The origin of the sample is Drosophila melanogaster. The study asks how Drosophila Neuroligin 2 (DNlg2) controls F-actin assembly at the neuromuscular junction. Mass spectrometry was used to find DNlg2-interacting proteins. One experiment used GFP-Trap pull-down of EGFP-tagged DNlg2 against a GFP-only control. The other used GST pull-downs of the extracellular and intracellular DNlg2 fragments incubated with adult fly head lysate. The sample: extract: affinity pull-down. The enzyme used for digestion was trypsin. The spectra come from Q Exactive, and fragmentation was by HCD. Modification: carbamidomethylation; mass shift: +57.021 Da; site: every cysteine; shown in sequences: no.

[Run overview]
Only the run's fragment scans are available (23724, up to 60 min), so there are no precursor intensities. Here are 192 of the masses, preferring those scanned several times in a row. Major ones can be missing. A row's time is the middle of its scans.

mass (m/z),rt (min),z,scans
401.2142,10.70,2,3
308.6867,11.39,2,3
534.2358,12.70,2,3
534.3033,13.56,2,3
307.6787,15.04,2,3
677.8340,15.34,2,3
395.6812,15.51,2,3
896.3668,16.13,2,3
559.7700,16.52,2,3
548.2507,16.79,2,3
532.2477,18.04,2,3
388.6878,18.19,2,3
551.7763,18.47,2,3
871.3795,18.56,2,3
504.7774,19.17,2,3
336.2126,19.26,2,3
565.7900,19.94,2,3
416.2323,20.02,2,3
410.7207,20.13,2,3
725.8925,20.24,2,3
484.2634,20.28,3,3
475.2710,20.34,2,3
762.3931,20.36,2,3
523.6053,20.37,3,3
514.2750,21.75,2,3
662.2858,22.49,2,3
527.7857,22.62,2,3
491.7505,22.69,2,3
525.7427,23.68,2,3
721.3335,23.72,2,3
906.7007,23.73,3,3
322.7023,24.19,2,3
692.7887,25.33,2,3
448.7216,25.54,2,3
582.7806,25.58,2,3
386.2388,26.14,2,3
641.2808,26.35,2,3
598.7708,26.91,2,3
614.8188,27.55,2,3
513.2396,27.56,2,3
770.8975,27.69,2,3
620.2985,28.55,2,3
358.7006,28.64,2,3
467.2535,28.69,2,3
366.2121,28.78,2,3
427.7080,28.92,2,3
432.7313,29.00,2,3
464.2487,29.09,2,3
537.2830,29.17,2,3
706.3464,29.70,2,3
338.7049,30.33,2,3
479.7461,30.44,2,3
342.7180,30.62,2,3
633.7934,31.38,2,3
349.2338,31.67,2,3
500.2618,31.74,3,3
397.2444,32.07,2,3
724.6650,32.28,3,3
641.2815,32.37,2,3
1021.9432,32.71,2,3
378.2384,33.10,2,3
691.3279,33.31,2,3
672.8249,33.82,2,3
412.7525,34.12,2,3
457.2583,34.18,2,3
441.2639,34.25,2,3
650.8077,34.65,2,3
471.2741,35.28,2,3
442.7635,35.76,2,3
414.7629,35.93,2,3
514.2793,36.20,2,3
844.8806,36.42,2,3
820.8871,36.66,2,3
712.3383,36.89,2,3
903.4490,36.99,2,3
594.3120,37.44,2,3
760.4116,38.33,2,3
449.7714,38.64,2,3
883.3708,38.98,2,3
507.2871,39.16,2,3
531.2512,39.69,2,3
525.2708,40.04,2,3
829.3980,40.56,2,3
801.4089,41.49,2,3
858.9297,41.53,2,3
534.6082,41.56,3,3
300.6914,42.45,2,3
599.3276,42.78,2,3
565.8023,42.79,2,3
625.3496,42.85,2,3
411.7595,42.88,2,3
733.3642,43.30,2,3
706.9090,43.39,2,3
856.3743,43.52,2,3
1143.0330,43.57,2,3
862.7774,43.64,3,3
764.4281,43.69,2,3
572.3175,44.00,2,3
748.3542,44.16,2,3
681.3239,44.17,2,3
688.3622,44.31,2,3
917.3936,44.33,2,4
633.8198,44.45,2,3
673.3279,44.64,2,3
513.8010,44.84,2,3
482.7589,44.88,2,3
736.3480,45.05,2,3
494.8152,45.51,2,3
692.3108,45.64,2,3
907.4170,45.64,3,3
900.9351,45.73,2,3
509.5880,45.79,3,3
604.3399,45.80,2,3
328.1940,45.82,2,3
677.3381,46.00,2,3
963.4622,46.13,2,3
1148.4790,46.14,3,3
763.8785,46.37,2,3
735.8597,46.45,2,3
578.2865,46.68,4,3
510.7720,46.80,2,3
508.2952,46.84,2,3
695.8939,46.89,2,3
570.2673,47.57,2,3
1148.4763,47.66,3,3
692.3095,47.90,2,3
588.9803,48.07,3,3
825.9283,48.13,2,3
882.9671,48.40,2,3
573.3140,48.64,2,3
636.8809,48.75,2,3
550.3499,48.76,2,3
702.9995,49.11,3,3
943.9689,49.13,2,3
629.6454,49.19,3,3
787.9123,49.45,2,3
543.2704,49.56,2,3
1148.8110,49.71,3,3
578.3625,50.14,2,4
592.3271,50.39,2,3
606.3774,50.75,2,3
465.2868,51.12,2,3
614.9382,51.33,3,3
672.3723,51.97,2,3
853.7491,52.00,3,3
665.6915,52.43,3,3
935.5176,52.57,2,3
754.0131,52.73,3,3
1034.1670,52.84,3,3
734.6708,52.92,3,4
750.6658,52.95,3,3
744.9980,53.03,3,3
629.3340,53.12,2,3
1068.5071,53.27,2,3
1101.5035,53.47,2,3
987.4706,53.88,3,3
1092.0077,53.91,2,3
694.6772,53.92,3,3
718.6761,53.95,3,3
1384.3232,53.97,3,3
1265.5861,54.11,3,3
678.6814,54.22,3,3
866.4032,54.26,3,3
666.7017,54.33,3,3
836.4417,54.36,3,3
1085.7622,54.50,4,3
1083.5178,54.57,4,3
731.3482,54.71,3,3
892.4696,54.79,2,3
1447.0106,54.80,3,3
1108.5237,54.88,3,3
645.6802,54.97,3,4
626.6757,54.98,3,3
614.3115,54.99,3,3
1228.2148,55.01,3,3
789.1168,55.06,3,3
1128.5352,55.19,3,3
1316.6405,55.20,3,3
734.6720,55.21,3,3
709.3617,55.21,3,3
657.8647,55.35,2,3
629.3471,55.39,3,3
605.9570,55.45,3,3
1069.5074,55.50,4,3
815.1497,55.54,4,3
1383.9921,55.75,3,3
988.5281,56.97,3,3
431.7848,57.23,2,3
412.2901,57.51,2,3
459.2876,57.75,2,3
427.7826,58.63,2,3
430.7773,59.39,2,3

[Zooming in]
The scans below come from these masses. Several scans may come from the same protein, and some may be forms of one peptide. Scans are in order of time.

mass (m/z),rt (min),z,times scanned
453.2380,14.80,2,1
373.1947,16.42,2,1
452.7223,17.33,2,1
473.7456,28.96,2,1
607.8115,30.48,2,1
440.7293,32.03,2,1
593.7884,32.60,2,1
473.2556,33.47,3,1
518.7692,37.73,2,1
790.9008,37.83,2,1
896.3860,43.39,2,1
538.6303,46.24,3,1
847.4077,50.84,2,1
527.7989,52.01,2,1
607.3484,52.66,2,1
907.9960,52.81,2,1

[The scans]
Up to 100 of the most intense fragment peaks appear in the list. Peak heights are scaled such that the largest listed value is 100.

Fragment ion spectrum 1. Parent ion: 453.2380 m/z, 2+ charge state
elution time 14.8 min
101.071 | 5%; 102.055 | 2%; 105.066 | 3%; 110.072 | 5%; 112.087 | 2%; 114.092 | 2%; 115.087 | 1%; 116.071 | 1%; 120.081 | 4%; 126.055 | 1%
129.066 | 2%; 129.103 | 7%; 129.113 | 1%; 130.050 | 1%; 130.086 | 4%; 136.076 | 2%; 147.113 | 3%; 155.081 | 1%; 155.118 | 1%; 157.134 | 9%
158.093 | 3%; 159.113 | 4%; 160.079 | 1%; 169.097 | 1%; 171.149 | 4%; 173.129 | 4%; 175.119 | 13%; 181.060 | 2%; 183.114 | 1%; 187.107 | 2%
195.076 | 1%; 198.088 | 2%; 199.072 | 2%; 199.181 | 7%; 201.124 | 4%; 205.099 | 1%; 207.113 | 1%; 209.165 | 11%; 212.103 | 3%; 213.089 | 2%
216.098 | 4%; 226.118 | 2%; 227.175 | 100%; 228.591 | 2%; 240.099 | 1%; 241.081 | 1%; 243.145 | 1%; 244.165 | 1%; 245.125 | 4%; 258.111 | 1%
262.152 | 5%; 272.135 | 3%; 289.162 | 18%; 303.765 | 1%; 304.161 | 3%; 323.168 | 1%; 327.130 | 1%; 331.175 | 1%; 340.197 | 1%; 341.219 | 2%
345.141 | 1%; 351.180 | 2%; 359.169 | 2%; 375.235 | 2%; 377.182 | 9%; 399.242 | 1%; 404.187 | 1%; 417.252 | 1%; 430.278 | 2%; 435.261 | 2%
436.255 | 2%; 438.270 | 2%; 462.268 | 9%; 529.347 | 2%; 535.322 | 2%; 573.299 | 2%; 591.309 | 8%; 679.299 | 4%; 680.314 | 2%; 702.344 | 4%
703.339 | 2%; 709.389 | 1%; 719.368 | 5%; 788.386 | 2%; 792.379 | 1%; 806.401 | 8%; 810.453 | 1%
Fragment assignments:
175.12: y1
289.16: y2
404.19: y3
679.30: y6
792.38: y7
227.18: b2
158.09: y1-NH3
272.14: y2-NH3
209.17: b2-H2O
199.18: a2
173.13: int. LS-CO
183.11: int. LS-H2O
201.12: int. LS
112.09: imm R-NH3
129.11: imm R
Shortlist:
#1 ILSSTN(+0.98)NR (likely)
#2 EGKESLSR (unlikely)
Another sequence also explains some of the peaks.
Protein: tyrosinase (Q27598), if the peptide is right

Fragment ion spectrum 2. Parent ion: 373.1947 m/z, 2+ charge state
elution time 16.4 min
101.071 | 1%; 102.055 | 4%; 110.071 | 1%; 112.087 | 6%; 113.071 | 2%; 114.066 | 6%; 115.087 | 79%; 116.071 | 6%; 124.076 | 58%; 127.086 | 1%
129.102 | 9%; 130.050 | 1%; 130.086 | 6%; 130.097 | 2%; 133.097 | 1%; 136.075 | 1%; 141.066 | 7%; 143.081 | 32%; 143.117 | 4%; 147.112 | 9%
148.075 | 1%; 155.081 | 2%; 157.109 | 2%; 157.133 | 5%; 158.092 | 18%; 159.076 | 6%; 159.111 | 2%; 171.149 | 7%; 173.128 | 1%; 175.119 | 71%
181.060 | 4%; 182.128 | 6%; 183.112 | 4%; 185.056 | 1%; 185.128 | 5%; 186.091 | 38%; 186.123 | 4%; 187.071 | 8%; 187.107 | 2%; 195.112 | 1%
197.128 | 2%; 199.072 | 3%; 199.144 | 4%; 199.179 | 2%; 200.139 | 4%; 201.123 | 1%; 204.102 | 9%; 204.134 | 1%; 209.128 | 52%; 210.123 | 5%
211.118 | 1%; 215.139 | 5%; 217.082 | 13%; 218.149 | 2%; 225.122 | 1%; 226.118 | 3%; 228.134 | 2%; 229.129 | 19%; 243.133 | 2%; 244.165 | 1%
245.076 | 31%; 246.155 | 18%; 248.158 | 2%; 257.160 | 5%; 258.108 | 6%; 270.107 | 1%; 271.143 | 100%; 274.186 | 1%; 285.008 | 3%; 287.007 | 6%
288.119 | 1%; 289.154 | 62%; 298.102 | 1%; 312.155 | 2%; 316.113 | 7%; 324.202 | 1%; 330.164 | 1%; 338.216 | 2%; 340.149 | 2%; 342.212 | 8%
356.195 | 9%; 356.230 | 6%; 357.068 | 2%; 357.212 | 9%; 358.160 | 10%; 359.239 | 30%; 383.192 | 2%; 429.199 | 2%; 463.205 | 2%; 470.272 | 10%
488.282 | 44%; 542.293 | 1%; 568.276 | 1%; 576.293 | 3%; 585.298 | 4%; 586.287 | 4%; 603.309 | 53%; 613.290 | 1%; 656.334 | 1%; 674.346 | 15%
Fragment assignments:
175.12: y1
246.16: y2
359.24: y3
488.28: y4
603.31: y5
674.35: y6
143.08: b2
258.11: b3
157.11: y1-H2O
158.09: y1-NH3
229.13: y2-NH3
342.21: y3-NH3
470.27: y4-H2O
585.30: y5-H2O
586.29: y5-NH3
656.33: y6-H2O
115.09: a2
157.13: int. LA-CO
159.08: int. AD-CO
185.13: int. LA
187.07: int. AD
215.14: int. EL-CO
217.08: int. DE-CO
225.12: int. EL-H2O
243.13: int. EL
245.08: int. DE
298.10: int. ADE-H2O
316.11: int. ADE
340.15: int. DEL-H2O
358.16: int. DEL
429.20: int. ADEL
102.06: imm E
112.09: imm R-NH3
Shortlist:
#1 AADELAR (confident)
Protein: tyrosinase (Q27598)

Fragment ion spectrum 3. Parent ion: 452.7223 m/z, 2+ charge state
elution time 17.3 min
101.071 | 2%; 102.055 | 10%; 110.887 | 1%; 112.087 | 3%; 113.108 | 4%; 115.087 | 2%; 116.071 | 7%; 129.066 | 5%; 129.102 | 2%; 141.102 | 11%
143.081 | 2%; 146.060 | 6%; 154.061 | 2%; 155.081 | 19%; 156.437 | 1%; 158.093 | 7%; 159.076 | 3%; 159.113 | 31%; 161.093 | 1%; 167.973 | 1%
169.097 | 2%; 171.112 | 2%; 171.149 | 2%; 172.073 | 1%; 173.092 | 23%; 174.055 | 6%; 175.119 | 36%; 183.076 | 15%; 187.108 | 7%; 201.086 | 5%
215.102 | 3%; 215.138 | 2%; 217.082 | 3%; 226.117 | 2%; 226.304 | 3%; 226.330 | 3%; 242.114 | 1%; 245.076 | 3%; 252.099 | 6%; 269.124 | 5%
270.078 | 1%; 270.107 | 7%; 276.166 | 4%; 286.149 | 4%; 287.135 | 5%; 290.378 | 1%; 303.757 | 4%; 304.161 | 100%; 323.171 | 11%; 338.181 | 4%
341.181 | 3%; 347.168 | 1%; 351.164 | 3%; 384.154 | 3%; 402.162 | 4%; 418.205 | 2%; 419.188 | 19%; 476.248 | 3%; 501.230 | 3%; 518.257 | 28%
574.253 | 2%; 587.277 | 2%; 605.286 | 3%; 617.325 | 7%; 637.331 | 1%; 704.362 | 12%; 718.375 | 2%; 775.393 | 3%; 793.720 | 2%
Fragment assignments:
175.12: y1
304.16: y2
419.19: y3
518.26: y4
617.33: y5
704.36: y6
775.39: y7
201.09: b2
158.09: y1-NH3
286.15: y2-H2O
287.14: y2-NH3
402.16: y3-NH3
501.23: y4-NH3
183.08: b2-H2O
270.11: b3-H2O
102.06: a1
173.09: a2
159.08: int. AS
159.11: int. SV-CO
169.10: int. SV-H2O
187.11: int. SV
215.10: int. VD
217.08: int. DE-CO
245.08: int. DE
112.09: imm R-NH3
Shortlist:
#1 EASVVDER (confident)
Protein: 26S proteasome non-ATPase regulatory subunit 1 (Rpn2, Q9V3P6)

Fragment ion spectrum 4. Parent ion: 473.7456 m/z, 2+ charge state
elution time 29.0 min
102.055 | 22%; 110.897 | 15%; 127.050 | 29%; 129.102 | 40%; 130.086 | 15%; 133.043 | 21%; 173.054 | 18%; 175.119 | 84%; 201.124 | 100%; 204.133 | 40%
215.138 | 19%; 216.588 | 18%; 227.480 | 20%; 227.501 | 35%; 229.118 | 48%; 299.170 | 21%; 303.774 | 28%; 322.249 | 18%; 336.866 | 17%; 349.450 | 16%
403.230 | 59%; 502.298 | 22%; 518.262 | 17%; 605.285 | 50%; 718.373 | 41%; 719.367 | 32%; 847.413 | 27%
Fragment assignments:
175.12: y1
403.23: y3
518.26: y4
605.29: y5
718.37: y6
847.41: y7
229.12: b2
201.12: a2
102.06: imm E
Shortlist:
#1 VEISDVER (confident)
Protein: tyrosinase (Q27598)

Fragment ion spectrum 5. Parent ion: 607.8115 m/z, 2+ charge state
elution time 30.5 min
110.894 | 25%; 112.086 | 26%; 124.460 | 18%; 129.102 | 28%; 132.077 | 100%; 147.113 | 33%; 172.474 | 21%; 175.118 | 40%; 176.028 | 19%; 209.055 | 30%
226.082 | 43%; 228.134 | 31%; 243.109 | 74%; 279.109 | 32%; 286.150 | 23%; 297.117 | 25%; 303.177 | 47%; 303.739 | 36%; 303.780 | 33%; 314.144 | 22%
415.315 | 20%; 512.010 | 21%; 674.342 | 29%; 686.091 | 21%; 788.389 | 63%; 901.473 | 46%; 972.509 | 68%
Fragment assignments:
175.12: y1
303.18: y2
674.34: y5
788.39: y6
901.47: y7
972.51: y8
243.11: b2
314.14: b3
226.08: b2-NH3
297.12: b3-NH3
286.15: a3
228.13: int. LN
112.09: imm R-NH3
Shortlist:
#1 NQALNLEEQR (confident)
Protein: tyrosinase (Q27598)

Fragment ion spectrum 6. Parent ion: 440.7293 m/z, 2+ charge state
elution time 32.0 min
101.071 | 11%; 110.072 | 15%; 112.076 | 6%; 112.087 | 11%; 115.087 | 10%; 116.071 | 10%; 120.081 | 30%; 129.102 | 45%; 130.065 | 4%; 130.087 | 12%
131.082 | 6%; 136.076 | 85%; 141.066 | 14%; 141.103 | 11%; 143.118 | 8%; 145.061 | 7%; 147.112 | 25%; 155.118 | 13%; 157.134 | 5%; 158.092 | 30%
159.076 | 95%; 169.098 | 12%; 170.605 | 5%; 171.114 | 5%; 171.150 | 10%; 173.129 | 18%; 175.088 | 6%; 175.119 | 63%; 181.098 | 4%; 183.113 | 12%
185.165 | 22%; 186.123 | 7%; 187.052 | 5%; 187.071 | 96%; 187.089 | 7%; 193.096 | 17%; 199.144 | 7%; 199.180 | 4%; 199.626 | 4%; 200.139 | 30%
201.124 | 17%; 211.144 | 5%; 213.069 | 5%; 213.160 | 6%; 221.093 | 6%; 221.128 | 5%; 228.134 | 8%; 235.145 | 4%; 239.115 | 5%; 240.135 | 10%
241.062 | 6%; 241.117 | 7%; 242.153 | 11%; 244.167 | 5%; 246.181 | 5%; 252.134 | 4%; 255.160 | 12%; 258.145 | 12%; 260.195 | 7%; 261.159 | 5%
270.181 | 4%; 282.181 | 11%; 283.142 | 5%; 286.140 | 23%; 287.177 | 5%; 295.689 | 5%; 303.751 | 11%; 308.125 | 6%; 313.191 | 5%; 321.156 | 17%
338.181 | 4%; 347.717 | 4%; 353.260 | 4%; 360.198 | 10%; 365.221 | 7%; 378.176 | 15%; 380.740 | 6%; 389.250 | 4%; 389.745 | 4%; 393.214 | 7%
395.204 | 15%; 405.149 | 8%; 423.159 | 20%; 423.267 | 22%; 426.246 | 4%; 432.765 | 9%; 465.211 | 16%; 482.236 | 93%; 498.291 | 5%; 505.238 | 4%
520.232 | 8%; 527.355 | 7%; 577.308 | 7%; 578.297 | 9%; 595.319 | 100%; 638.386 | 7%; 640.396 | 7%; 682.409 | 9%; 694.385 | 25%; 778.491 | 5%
Fragment assignments:
175.12: y1
338.18: y2
395.20: y3
482.24: y4
595.32: y5
694.39: y6
187.07: b2
286.14: b3
158.09: y1-NH3
321.16: y2-NH3
378.18: y3-NH3
465.21: y4-NH3
577.31: y5-H2O
578.30: y5-NH3
159.08: a2
258.15: a3
143.12: int. AV-CO
145.06: int. SG
171.11: int. AV
173.13: int. LS-CO
183.11: int. LS-H2O
185.17: int. VL-CO
193.10: int. GY-CO
201.12: int. LS
213.16: int. VL
221.09: int. GY
308.13: int. SGY
112.09: imm R-NH3
136.08: imm Y
Shortlist:
#1 DAVLSGYR (confident)
Protein: Probable cytochrome P450 12a4, mitochondrial (Cyp12a4, Q9VE00)

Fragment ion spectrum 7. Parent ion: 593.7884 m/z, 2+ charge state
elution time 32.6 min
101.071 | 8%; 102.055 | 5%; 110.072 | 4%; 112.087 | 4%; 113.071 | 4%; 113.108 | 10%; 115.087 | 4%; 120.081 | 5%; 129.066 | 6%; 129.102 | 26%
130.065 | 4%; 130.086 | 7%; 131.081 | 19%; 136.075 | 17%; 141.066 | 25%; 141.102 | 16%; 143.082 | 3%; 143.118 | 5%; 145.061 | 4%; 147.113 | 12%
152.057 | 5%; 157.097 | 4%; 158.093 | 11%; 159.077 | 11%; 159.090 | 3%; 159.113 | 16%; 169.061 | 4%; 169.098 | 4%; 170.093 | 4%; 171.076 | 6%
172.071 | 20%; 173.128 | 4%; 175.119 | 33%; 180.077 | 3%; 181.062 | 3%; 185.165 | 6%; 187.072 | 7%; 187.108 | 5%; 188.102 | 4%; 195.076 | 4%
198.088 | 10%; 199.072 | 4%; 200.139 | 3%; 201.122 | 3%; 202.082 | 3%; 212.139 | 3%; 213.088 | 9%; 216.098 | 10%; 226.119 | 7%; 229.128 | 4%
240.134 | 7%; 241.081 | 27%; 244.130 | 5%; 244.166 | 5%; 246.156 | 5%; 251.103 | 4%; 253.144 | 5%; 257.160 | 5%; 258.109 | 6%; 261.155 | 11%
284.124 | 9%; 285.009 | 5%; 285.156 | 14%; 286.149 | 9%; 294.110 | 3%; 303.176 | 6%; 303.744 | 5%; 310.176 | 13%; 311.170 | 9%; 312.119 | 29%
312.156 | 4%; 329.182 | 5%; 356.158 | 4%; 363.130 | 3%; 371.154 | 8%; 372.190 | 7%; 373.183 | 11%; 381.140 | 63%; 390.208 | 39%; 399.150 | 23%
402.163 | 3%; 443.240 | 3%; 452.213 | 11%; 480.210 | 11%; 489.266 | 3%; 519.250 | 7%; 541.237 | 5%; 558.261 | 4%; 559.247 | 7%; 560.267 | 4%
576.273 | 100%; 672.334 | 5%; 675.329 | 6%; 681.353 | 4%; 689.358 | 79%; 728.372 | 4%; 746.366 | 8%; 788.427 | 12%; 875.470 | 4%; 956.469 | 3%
Fragment assignments:
175.12: y1
246.16: y2
303.18: y3
390.21: y4
519.25: y5
576.27: y6
689.36: y7
788.43: y8
241.08: b2
312.12: b3
399.15: b4
158.09: y1-NH3
229.13: y2-NH3
286.15: y3-NH3
373.18: y4-NH3
558.26: y6-H2O
559.25: y6-NH3
672.33: y7-NH3
294.11: b3-H2O
381.14: b4-H2O
480.21: b5-H2O
213.09: a2
284.12: a3
371.15: a4
129.07: int. GA
131.08: int. AS-CO
141.07: int. AS-H2O
145.06: int. SG
159.08: int. AS
159.11: int. SV-CO
169.06: int. GE-H2O
169.10: int. SV-H2O
187.07: int. GE
187.11: int. SV
198.09: int. SGA-H2O
216.10: int. SGA
101.07: imm Q
102.06: imm E
112.09: imm R-NH3
Shortlist:
#1 (-17.03)-QEASVIGESGAR (confident)
Protein: tyrosinase (Q27598)

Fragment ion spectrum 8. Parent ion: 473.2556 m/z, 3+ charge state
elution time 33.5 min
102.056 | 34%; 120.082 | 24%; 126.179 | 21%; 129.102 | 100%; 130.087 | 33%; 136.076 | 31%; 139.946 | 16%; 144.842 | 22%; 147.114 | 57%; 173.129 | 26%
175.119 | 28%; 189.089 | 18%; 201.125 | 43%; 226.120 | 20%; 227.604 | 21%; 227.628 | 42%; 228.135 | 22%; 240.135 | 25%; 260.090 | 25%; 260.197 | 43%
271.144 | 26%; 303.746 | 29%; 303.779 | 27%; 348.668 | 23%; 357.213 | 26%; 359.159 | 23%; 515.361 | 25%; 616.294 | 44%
Fragment assignments:
147.11: y1
260.20: y2
515.36: y5
357.21: b3
616.29: b6
129.10: y1-H2O
130.09: y1-NH3
240.14: b2-H2O
260.09: int. SGD
359.16: int. VSGD
102.06: imm E
Shortlist:
#1 KEVSGDASEAALLK (probable)
Protein: Sodium/potassium-transporting ATPase subunit alpha (Atpalpha, P13607)

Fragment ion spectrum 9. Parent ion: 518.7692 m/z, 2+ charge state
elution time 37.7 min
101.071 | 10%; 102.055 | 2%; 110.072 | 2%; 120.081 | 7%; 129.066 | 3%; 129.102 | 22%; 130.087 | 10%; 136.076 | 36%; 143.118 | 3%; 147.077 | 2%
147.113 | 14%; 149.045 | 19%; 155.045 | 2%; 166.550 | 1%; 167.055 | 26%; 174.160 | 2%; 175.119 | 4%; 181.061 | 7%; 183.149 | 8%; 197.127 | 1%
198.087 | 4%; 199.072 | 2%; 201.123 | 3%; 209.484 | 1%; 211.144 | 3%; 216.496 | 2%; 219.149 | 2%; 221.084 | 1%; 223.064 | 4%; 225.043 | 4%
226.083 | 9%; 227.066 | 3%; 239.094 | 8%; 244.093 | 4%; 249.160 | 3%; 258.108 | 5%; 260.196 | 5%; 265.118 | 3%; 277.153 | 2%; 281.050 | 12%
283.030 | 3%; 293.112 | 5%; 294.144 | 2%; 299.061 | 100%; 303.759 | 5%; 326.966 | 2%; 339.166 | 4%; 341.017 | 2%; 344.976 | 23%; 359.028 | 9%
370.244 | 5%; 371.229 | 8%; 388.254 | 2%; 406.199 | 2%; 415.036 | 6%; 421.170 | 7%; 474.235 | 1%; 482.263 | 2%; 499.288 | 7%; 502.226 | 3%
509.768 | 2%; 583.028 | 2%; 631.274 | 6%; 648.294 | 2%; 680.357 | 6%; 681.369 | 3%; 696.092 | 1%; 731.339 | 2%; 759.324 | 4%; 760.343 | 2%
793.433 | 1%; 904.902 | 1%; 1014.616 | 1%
Fragment assignments:
147.11: y1
260.20: y2
388.25: y3
680.36: y5
793.43: y6
244.09: b2
129.10: y1-H2O
130.09: y1-NH3
370.24: y3-H2O
371.23: y3-NH3
499.29: y4-H2O
226.08: b2-H2O
227.07: b2-NH3
339.17: b3-H2O
502.23: b4-H2O
631.27: b5-H2O
759.32: b6-H2O
101.07: a1
509.77: p-H2O++
421.17: int. YEQ
102.06: imm E
136.08: imm Y
Shortlist:
#1 QDLYEQLK (confident)
Protein: 26S proteasome non-ATPase regulatory subunit 1 (Rpn2, Q9V3P6)

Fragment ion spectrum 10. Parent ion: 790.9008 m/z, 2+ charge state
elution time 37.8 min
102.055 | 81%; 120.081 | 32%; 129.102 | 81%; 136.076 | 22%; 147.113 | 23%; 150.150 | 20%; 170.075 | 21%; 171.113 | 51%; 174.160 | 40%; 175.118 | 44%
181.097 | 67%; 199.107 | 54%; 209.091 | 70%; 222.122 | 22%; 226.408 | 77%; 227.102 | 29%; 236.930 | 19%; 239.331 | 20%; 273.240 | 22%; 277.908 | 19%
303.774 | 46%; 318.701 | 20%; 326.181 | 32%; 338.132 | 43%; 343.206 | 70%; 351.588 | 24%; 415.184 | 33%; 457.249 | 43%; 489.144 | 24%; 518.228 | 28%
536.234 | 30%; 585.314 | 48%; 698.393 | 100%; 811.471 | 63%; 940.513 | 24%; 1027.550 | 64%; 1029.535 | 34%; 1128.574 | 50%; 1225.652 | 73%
Fragment assignments:
175.12: y1
343.21: y3
457.25: y4
585.31: y5
698.39: y6
811.47: y7
940.51: y8
1027.55: y9
1225.65: y11
227.10: b2
326.18: y3-NH3
209.09: b2-H2O
338.13: b3-H2O
536.23: b5-H2O
102.06: a1
199.11: a2
415.18: int. EPTS
Shortlist:
#1 EPEPTSEILQNPAR (confident)
Protein: 26S proteasome non-ATPase regulatory subunit 1 (Rpn2, Q9V3P6)

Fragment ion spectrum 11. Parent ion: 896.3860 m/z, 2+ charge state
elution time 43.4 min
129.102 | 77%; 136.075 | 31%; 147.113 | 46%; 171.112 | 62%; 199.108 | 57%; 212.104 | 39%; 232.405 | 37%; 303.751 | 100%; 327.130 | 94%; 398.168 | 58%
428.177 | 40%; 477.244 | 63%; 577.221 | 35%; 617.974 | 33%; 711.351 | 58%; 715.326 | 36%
Fragment assignments:
147.11: y1
477.24: y4
711.35: y6
199.11: b2
428.18: b4
129.10: y1-H2O
171.11: a2
212.10: int. PN
327.13: int. PND
398.17: int. YSF
136.08: imm Y
Shortlist:
#1 TPNDACSTAYSFCGLK (probable)
Protein: tyrosinase (Q27598)

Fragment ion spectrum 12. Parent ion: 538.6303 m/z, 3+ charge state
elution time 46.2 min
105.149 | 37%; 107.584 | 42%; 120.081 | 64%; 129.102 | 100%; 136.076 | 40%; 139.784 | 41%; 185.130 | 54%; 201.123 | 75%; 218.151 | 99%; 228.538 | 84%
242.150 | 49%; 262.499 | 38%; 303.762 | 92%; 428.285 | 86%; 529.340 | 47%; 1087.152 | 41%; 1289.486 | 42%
Fragment assignments:
218.15: y2
428.29: y4
529.34: y5
185.13: b2
242.15: b3
129.10: y1-H2O
201.12: y2-NH3
Shortlist:
#1 IAGLASGLDTGETPIAK (probable)
Protein: Sodium/potassium-transporting ATPase subunit alpha (Atpalpha, P13607)

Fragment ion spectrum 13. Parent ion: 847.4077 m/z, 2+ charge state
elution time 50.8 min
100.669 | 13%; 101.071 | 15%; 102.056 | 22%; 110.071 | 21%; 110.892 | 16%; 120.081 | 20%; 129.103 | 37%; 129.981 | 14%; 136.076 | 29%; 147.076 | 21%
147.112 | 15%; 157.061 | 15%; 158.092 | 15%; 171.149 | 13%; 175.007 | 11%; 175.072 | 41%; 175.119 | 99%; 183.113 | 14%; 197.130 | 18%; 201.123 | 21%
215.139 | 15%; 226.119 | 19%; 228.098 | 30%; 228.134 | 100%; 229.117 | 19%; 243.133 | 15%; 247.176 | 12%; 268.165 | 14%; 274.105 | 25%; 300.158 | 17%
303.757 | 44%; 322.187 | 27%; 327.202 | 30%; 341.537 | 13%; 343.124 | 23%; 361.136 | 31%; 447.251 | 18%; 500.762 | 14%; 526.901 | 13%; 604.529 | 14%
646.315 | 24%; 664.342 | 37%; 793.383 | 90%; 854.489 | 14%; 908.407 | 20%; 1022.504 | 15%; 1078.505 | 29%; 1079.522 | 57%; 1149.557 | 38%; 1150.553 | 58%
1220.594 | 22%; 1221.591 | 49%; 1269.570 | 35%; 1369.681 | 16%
Fragment assignments:
175.12: y1
646.32: y6
793.38: y7
908.41: y8
1149.56: y11
1220.59: y12
175.07: b2
361.14: b4
158.09: y1-NH3
157.06: b2-H2O
228.10: b3-H2O
343.12: b4-H2O
147.08: a2
274.11: int. SAD
300.16: int. ADL
120.08: imm F
Shortlist:
#1 SSADLAAGLDFGPTTDR (confident)
Protein: tyrosinase (Q27598)

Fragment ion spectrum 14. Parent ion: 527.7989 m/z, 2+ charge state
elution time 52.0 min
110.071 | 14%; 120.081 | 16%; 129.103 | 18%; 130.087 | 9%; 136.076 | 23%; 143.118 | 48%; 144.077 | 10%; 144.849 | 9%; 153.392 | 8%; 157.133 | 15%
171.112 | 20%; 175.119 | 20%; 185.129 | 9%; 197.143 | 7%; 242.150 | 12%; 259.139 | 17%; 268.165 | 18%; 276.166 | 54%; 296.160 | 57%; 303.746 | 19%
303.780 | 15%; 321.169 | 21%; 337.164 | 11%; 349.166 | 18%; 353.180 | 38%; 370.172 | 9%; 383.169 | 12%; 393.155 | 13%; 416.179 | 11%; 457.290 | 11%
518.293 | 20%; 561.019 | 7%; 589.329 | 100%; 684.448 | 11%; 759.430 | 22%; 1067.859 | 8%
Fragment assignments:
175.12: y1
276.17: y2
518.29: y4
589.33: y5
759.43: y7
296.16: b3
353.18: b4
259.14: y2-NH3
268.17: a3
143.12: int. LG-CO
157.13: int. AL-CO
171.11: int. LG
185.13: int. AL
242.15: int. ALG
Shortlist:
#1 (-17.03)-QALGIALETR (confident)
Protein: 26S proteasome non-ATPase regulatory subunit 1 (Rpn2, Q9V3P6)

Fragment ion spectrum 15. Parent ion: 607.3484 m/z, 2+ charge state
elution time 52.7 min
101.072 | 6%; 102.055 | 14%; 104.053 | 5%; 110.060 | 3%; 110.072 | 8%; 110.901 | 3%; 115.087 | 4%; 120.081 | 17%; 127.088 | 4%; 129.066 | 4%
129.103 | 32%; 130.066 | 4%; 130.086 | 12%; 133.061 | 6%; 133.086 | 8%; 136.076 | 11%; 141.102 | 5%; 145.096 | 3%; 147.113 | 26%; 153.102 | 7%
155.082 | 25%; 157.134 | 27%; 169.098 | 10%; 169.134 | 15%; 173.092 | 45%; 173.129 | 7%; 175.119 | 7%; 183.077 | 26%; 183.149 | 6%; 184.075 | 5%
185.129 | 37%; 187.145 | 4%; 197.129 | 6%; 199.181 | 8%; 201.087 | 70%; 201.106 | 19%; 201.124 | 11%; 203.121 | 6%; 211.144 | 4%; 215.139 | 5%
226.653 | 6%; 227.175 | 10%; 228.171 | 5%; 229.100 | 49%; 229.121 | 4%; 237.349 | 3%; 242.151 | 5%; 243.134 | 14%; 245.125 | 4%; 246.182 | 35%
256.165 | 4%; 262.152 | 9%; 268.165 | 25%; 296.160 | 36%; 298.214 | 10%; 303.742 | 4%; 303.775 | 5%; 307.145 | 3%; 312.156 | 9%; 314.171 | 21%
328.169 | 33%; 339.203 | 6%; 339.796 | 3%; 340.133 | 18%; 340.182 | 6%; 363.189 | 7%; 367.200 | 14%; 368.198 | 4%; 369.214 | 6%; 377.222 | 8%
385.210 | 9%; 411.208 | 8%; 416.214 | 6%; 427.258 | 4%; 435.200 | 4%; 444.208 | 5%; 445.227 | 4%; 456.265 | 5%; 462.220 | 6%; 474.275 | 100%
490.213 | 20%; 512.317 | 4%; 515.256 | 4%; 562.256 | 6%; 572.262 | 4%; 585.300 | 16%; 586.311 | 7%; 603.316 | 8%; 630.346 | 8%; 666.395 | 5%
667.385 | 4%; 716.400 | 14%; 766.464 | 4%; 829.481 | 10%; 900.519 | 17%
Fragment assignments:
147.11: y1
246.18: y2
377.22: y3
474.28: y4
603.32: y5
716.40: y6
829.48: y7
900.52: y8
201.09: b2
314.17: b3
385.21: b4
129.10: y1-H2O
130.09: y1-NH3
228.17: y2-H2O
456.27: y4-H2O
585.30: y5-H2O
183.08: b2-H2O
296.16: b3-H2O
367.20: b4-H2O
102.06: a1
173.09: a2
157.13: int. AI-CO
185.13: int. AI
199.18: int. LL-CO
201.11: int. PM-CO
215.14: int. LE-CO
227.18: int. LL
229.10: int. PM
243.13: int. LE
256.17: int. AIA
298.21: int. IAL
328.17: int. PMV
427.26: int. ALLE
104.05: imm M
Shortlist:
#1 EAIALLEPMVK (confident)
Protein: 26S proteasome non-ATPase regulatory subunit 1 (Rpn2, Q9V3P6)
Probably co-isolated: KGVNLPGVPVDLPAVSEK (3+, m/z 607.02): y3 363.19, b5 512.32, y6 630.35, b7 666.40

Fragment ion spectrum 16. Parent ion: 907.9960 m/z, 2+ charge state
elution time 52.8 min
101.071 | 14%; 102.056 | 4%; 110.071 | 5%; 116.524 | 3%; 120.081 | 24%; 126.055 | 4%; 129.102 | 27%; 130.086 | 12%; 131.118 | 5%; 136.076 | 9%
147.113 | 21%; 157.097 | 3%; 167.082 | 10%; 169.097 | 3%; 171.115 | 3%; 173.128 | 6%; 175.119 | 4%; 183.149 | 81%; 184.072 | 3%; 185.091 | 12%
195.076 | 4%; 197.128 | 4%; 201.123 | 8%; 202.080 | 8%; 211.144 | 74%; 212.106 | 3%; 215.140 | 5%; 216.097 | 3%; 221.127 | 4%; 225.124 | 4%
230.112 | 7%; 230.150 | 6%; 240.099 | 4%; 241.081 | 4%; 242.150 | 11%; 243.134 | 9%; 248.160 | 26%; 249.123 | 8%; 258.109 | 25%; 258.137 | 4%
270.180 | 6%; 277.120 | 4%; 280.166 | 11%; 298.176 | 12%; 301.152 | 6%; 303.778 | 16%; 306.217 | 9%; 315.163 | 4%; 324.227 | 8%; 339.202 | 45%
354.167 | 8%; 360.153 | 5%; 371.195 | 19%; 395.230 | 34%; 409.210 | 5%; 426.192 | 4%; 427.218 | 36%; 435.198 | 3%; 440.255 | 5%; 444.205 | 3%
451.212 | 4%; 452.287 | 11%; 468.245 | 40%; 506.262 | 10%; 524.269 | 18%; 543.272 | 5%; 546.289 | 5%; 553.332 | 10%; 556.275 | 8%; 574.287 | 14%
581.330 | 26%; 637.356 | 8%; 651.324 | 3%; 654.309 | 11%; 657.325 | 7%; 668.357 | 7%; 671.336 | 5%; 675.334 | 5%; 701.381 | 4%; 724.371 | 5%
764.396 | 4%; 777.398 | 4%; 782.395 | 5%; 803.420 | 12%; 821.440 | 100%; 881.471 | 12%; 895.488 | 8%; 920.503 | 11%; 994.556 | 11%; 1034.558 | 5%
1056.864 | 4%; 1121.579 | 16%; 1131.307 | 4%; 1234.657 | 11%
Fragment assignments:
147.11: y1
248.16: y2
395.23: y3
524.27: y4
637.36: y5
821.44: y7
920.50: y8
1034.56: y9
1121.58: y10
1234.66: y11
211.14: b2
324.23: b3
452.29: b4
581.33: b5
895.49: b8
994.56: b9
129.10: y1-H2O
130.09: y1-NH3
230.15: y2-H2O
506.26: y4-H2O
306.22: b3-H2O
183.15: a2
553.33: a5
157.10: int. PS-CO
167.08: int. PS-H2O
173.13: int. LS-CO
184.07: int. SN-H2O
185.09: int. PS
197.13: int. VP
201.12: int. LS
202.08: int. SN
215.14: int. EL-CO
221.13: int. FT-CO
225.12: int. EL-H2O
230.11: int. QE-CO
240.10: int. QE-H2O
242.15: int. IQ
243.13: int. EL
249.12: int. FT
258.11: int. QE
277.12: int. EF
280.17: int. PSL-H2O
298.18: int. PSL
301.15: int. SNV
315.16: int. LSN
339.20: int. PIQ
371.20: int. IQE
427.22: int. PSLE
444.21: int. ELSN
468.25: int. PIQE
574.29: int. PSLEF
668.36: int. PIQELS
675.33: int. PSLEFT
101.07: imm Q
102.06: imm E
120.08: imm F
Shortlist:
#1 IPIQELSNVPSLEFTK (confident)
Protein: tyrosinase (Q27598)

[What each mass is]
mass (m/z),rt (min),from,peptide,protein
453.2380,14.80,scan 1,ILSSTN(+0.98)NR (uncertain),"tyrosinase (Q27598), if the peptide is right"
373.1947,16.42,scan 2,AADELAR,tyrosinase (Q27598)
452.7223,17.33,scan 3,EASVVDER,Rpn2
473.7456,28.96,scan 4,VEISDVER,tyrosinase (Q27598)
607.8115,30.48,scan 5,NQALNLEEQR,tyrosinase (Q27598)
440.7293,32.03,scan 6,DAVLSGYR,Cyp12a4
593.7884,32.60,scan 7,(-17.03)-QEASVIGESGAR,tyrosinase (Q27598)
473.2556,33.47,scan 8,KEVSGDASEAALLK,Atpalpha
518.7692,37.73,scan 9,QDLYEQLK,Rpn2
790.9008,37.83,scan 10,EPEPTSEILQNPAR,Rpn2
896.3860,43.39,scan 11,TPNDACSTAYSFCGLK,tyrosinase (Q27598)
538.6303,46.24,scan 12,IAGLASGLDTGETPIAK,Atpalpha
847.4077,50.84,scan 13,SSADLAAGLDFGPTTDR,tyrosinase (Q27598)
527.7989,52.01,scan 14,(-17.03)-QALGIALETR,Rpn2
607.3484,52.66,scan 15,EAIALLEPMVK,Rpn2
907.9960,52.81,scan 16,IPIQELSNVPSLEFTK,tyrosinase (Q27598)

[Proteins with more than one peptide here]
- Scans 2, 4, 5, 7, 11, 13 and 16: 7 peptides of tyrosinase (Q27598). These scans cover residues 61-76, 168-179, 306-313, 460-476, 519-528, 576-582 and 625-640 of its 690 residues. Scan 1 may belong here too.
- Scans 3, 9, 10, 14 and 15: 5 peptides of 26S proteasome non-ATPase regulatory subunit 1 (Rpn2, Q9V3P6). These scans cover residues 122-129, 149-158, 506-513, 682-692 and 937-950 of its 1020 residues.
- Scans 8 and 12: 2 peptides of Sodium/potassium-transporting ATPase subunit alpha (Atpalpha, P13607). These scans cover residues 288-304 and 463-476 of its 1041 residues.